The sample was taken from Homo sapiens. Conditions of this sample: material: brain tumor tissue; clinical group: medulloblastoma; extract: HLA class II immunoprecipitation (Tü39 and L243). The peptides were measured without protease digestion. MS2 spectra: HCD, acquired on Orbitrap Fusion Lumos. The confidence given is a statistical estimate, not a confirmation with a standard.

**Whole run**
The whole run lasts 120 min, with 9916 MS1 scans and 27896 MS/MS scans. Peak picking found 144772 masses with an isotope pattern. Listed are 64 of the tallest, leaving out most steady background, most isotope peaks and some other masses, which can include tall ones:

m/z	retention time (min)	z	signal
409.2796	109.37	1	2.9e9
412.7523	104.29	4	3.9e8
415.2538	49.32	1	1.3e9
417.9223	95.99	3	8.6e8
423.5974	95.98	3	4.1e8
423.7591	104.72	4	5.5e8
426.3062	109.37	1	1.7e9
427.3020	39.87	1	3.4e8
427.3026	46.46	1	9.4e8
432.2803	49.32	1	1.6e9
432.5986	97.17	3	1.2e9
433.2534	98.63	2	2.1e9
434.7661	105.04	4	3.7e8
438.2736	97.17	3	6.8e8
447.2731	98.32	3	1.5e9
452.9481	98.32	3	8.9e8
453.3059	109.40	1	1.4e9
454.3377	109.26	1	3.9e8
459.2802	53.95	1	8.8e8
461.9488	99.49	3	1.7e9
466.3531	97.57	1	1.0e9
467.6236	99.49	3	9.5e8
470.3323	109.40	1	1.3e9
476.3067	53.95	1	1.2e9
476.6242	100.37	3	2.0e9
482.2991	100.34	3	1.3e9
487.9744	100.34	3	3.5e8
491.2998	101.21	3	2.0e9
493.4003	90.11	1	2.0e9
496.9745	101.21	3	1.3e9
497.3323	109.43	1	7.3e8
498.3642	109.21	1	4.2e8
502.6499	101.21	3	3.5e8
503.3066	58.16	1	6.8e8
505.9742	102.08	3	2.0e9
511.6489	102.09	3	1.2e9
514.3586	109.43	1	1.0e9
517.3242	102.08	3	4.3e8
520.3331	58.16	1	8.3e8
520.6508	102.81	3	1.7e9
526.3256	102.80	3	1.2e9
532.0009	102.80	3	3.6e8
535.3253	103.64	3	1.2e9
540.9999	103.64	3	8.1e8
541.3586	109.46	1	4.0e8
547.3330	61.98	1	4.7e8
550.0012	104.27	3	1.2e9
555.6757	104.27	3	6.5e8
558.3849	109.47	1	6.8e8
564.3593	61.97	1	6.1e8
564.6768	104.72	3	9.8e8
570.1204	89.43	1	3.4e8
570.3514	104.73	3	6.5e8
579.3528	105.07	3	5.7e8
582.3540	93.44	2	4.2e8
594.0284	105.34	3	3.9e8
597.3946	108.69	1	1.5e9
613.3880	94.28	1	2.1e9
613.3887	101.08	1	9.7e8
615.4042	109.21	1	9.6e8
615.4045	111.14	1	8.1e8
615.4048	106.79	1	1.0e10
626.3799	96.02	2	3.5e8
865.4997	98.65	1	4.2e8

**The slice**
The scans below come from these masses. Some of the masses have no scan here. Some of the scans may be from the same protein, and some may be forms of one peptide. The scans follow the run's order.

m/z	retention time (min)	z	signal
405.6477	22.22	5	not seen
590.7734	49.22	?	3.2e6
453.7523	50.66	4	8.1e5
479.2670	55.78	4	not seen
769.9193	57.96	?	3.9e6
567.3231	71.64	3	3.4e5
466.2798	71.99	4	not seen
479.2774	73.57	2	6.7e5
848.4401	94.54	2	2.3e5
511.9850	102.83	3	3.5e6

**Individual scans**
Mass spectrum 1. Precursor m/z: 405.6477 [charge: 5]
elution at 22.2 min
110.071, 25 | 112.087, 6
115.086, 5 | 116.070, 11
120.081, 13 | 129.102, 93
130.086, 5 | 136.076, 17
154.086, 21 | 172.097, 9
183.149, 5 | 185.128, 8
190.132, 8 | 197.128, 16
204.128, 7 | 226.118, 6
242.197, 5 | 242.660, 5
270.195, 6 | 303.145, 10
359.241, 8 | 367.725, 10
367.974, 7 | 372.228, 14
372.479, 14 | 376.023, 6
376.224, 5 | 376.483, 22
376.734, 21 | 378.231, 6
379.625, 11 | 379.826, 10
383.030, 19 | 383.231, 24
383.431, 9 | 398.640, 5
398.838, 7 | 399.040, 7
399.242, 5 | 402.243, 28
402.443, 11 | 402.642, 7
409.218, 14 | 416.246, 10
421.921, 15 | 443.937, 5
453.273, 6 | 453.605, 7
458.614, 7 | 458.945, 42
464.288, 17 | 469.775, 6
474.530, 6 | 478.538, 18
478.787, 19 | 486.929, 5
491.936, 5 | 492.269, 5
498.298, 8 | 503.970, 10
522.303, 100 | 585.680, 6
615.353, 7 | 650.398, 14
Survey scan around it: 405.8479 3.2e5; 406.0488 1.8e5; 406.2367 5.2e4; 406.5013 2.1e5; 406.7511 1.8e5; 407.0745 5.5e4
Assigned peaks: 359.241 y3 +RAL, 522.303 y4 +Y, 650.398 y5 +K, 585.680 y15+++, 270.195 b2 +RI, 204.128 b3++ +H, 378.231 b10+++, 416.246 b11+++ +N, 458.945 b12+++ +K, 185.128 y2-H2O, 615.353 b11-NH3++, 242.197 a2, 402.243 prec-NH3^5, 110.071 immonium H, 112.087 immonium R-NH3, 136.076 immonium Y, 402.443 prec-NH3^5 isotope, 402.642 prec-NH3^5 2nd isotope
Candidate: RIHTVRVRGGNKKYRAL
Match probability: 90%
Competing matches: none close

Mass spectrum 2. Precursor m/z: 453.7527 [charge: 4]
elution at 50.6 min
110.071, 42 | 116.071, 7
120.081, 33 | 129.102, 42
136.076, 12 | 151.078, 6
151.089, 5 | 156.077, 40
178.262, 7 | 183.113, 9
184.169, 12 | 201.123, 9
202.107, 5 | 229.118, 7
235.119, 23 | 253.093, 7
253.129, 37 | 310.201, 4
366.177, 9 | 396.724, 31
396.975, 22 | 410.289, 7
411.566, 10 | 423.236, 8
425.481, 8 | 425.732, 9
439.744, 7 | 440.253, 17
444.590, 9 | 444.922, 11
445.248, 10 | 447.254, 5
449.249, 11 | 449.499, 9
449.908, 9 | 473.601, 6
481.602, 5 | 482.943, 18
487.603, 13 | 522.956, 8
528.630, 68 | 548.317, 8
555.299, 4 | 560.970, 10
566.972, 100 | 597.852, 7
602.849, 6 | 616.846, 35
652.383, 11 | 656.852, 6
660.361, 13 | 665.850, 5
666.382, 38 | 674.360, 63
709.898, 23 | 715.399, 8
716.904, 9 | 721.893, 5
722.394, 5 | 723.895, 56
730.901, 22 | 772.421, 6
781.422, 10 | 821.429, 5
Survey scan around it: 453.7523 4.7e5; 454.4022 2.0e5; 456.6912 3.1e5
Assigned peaks: 156.077 y1 +H, 253.129 y2 +P, 439.744 y7++, 445.248 y11+++, 482.943 y12+++ +I, 528.630 y13+++ +H, 396.724 y13++++, 566.972 y14+++ +D, 425.481 y14++++, 229.118 b2 +LD, 366.177 b3 +H, 666.382 b11++, 444.590 b11+++, 730.901 b12++ +E, 487.603 b12+++, 235.119 y2-H2O, 715.399 y12-NH3++, 721.893 b12-H2O++, 201.123 a2, 449.249 prec-H2O++++, 449.499 prec-NH3++++, 253.093 internal DH, 110.071 immonium H, 396.975 y13++++ isotope, 425.732 y14++++ isotope, 444.922 b11+++ isotope, 722.394 b12-H2O++ isotope
Candidate: LDHIRALDRLQEVPH
Match probability: 99%
Competing matches: none close

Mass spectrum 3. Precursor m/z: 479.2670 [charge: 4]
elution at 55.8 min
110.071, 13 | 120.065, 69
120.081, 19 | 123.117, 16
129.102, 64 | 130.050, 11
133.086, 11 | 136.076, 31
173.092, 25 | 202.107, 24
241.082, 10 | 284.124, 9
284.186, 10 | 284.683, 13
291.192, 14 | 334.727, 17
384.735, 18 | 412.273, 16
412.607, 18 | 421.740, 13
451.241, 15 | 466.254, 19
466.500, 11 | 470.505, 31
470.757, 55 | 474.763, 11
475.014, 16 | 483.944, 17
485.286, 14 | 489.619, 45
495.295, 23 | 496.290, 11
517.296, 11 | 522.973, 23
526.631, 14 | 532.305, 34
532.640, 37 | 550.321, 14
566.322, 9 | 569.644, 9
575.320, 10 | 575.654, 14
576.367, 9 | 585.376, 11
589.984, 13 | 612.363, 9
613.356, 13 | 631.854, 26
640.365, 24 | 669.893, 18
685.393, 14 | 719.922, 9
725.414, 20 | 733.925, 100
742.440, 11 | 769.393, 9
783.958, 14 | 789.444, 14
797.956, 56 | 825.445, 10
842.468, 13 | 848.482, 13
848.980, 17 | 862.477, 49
Assigned peaks: 120.065 y1 +T, 842.468 b7, 421.740 b7++, 613.356 b10++ +INR, 669.893 b11++ +L, 733.925 b12++ +Q, 489.619 b12+++, 797.956 b13++ +Q, 532.305 b13+++, 862.477 b14++ +E, 575.320 b14+++, 173.092 y2-H2O, 496.290 b4-NH3, 825.445 b7-NH3, 725.414 b12-NH3++, 789.444 b13-NH3++, 474.763 prec-H2O++++, 475.014 prec-NH3++++, 532.640 b13+++ isotope, 575.654 b14+++ isotope
Candidate: KDRIISEINRLQQEAT
Match probability: 90%
Competing matches: none close

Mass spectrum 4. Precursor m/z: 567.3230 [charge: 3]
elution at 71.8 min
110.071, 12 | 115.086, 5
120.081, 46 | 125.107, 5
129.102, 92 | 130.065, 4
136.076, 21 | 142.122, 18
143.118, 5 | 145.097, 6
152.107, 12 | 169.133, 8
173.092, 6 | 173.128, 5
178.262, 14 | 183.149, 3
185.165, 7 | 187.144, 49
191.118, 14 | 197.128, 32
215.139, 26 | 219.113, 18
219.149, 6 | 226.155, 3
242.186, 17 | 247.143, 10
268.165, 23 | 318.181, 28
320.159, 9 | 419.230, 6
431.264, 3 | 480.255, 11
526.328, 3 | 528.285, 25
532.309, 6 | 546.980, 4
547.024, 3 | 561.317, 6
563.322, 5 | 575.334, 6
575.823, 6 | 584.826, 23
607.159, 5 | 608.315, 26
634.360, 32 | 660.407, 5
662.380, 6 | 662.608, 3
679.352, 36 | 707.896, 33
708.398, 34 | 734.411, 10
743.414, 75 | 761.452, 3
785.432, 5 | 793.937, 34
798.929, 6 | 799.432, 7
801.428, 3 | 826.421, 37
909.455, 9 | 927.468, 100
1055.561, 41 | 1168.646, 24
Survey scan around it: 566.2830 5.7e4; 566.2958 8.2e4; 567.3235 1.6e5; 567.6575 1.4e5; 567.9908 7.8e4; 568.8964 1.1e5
Assigned peaks: 480.255 y4, 608.315 y5 +Q, 679.352 y6 +A, 826.421 y7 +F, 927.468 y8 +T, 1055.561 y9 +K, 528.285 y9++, 1168.646 y10 +L, 584.826 y10++, 634.360 y11++ +V, 707.896 y12++ +F, 743.414 y13++ +A, 793.937 y14++ +T, 215.139 b2 +LT, 532.309 b5 +AFV, 909.455 y8-H2O, 575.823 y10-H2O++, 734.411 y13-H2O++, 197.128 b2-H2O, 268.165 b3-H2O, 187.144 a2, 561.317 prec-H2O+++, 145.097 internal TA-CO, 173.092 internal TA, 191.118 internal AF-CO, 219.113 internal AF, 219.149 internal FV-CO, 242.186 internal LK, 247.143 internal FV, 318.181 internal AFV, 320.159 internal TAF, 419.230 internal TAFV, 431.264 internal AFVL, 120.081 immonium F, 136.076 immonium Y, 708.398 y12++ isotope
Candidate: LTAFVLKTFAQARAY
Match probability: 99%
Competing matches: none close

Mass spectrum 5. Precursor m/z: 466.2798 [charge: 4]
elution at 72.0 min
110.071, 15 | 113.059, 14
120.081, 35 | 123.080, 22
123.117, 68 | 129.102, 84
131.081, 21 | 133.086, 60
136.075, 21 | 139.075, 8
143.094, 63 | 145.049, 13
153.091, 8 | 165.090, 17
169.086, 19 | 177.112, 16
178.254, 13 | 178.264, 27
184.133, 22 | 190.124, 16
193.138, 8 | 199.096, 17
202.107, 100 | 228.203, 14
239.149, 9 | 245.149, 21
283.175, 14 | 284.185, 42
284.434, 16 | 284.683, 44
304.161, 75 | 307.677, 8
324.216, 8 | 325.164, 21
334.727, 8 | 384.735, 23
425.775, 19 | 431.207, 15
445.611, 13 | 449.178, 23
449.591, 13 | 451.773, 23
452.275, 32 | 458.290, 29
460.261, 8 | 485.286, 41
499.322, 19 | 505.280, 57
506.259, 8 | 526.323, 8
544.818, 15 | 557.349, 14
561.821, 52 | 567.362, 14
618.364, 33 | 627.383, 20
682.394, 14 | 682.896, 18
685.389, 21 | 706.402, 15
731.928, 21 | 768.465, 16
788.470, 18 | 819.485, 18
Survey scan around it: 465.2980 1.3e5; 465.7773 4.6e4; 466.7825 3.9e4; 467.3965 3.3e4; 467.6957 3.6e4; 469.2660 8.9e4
Assigned peaks: 304.161 y2 +ER, 505.280 y8++, 561.821 y9++ +L, 618.364 y10++ +I, 682.394 y11++ +Q, 731.928 y12++ +V, 788.470 y13++ +L, 499.322 b5, 627.383 b6 +Q, 131.081 a2, 110.071 immonium H, 682.896 y11++ isotope
Candidate: SAKLVQILHRLLADER
Match probability: 99%
Competing matches: none close

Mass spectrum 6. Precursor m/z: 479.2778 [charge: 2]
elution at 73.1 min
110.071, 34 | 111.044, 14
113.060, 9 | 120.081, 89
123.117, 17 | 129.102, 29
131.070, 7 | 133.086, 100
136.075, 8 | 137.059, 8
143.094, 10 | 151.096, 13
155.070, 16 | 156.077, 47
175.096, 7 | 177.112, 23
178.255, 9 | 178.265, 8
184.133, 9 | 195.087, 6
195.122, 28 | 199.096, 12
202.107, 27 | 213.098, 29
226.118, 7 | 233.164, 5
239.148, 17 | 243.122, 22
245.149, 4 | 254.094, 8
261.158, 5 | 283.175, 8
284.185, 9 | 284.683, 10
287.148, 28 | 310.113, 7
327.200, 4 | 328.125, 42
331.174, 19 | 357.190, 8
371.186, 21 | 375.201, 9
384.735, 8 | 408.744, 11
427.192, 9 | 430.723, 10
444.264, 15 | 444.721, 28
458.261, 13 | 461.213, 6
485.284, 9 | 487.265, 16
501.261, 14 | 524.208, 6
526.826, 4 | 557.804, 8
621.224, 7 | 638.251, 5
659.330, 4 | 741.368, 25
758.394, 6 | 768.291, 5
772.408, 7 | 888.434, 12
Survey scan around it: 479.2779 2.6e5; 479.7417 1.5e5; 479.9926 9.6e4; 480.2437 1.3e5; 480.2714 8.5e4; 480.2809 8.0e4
Assigned peaks: 444.264 y6
Candidate: KGSVAAGLAGAG-[-0.9840]
Match probability: 50%
Competing matches: none close

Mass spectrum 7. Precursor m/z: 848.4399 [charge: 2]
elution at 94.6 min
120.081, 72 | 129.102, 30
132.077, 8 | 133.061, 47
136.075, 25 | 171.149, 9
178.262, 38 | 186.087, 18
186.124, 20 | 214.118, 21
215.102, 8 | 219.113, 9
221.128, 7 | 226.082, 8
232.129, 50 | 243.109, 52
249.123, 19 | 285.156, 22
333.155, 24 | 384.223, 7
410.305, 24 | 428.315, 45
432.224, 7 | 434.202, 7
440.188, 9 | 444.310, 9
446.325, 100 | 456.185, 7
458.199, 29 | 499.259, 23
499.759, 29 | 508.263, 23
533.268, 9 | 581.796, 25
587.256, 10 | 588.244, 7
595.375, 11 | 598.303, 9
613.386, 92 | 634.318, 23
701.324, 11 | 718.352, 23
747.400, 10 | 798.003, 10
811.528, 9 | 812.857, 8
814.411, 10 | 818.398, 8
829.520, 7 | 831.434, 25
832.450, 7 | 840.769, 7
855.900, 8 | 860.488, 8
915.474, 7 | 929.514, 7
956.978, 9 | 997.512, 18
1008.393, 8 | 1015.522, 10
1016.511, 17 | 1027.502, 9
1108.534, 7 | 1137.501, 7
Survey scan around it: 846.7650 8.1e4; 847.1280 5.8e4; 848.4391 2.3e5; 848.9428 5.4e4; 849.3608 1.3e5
Assigned peaks: 133.061 y1 +N, 232.129 y2 +V, 243.109 b2 +NQ, 458.199 b4 +NT, 718.352 b6 +FL, 831.434 b7 +L, 214.118 y2-H2O, 215.102 y2-NH3, 226.082 b2-NH3, 440.188 b4-H2O, 587.256 b5-H2O, 588.244 b5-NH3, 701.324 b6-NH3, 814.411 b7-NH3, 1015.522 b9-H2O, 1016.511 b9-NH3, 285.156 internal ANV, 333.155 internal FAN, 384.223 internal ANVV, 432.224 internal FANV, 434.202 internal TFAN, 120.081 immonium F
Candidate: NQNTFLLTTFANVVN
Match probability: 90%
Competing matches: none close

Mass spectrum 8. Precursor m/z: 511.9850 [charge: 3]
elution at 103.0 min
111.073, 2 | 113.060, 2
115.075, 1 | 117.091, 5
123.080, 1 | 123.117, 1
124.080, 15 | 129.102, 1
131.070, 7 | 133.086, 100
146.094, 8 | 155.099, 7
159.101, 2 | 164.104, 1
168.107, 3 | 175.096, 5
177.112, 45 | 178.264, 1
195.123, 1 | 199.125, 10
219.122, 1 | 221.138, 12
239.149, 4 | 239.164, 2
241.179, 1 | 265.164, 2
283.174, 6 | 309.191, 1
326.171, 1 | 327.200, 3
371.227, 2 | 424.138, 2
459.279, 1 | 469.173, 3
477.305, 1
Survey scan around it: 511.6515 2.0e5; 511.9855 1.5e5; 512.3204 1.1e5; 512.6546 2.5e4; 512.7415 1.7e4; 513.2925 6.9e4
Assigned peaks: none made
Candidate: no confident match

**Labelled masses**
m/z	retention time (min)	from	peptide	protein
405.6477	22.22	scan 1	RIHTVRVRGGNKKYRAL	RPS8
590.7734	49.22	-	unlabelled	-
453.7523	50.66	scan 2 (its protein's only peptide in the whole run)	LDHIRALDRLQEVPH	PPP2CA (or a close relative) (rests on one peptide)
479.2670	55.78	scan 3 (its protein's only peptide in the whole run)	KDRIISEINRLQQEAT	EMILIN1 (rests on one peptide)
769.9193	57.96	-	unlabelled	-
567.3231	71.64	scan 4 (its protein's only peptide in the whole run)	LTAFVLKTFAQARAY	A2M (rests on one peptide)
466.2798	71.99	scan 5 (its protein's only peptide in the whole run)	SAKLVQILHRLLADER	RAP1GDS1 (rests on one peptide)
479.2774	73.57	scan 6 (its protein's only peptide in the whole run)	KGSVAAGLAGAG-[-0.9840] (uncertain)	CACNG8, if the peptide is right (rests on one peptide)
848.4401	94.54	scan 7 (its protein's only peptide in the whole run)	NQNTFLLTTFANVVN	RNASE2 (rests on one peptide)
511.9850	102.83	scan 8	unlabelled	-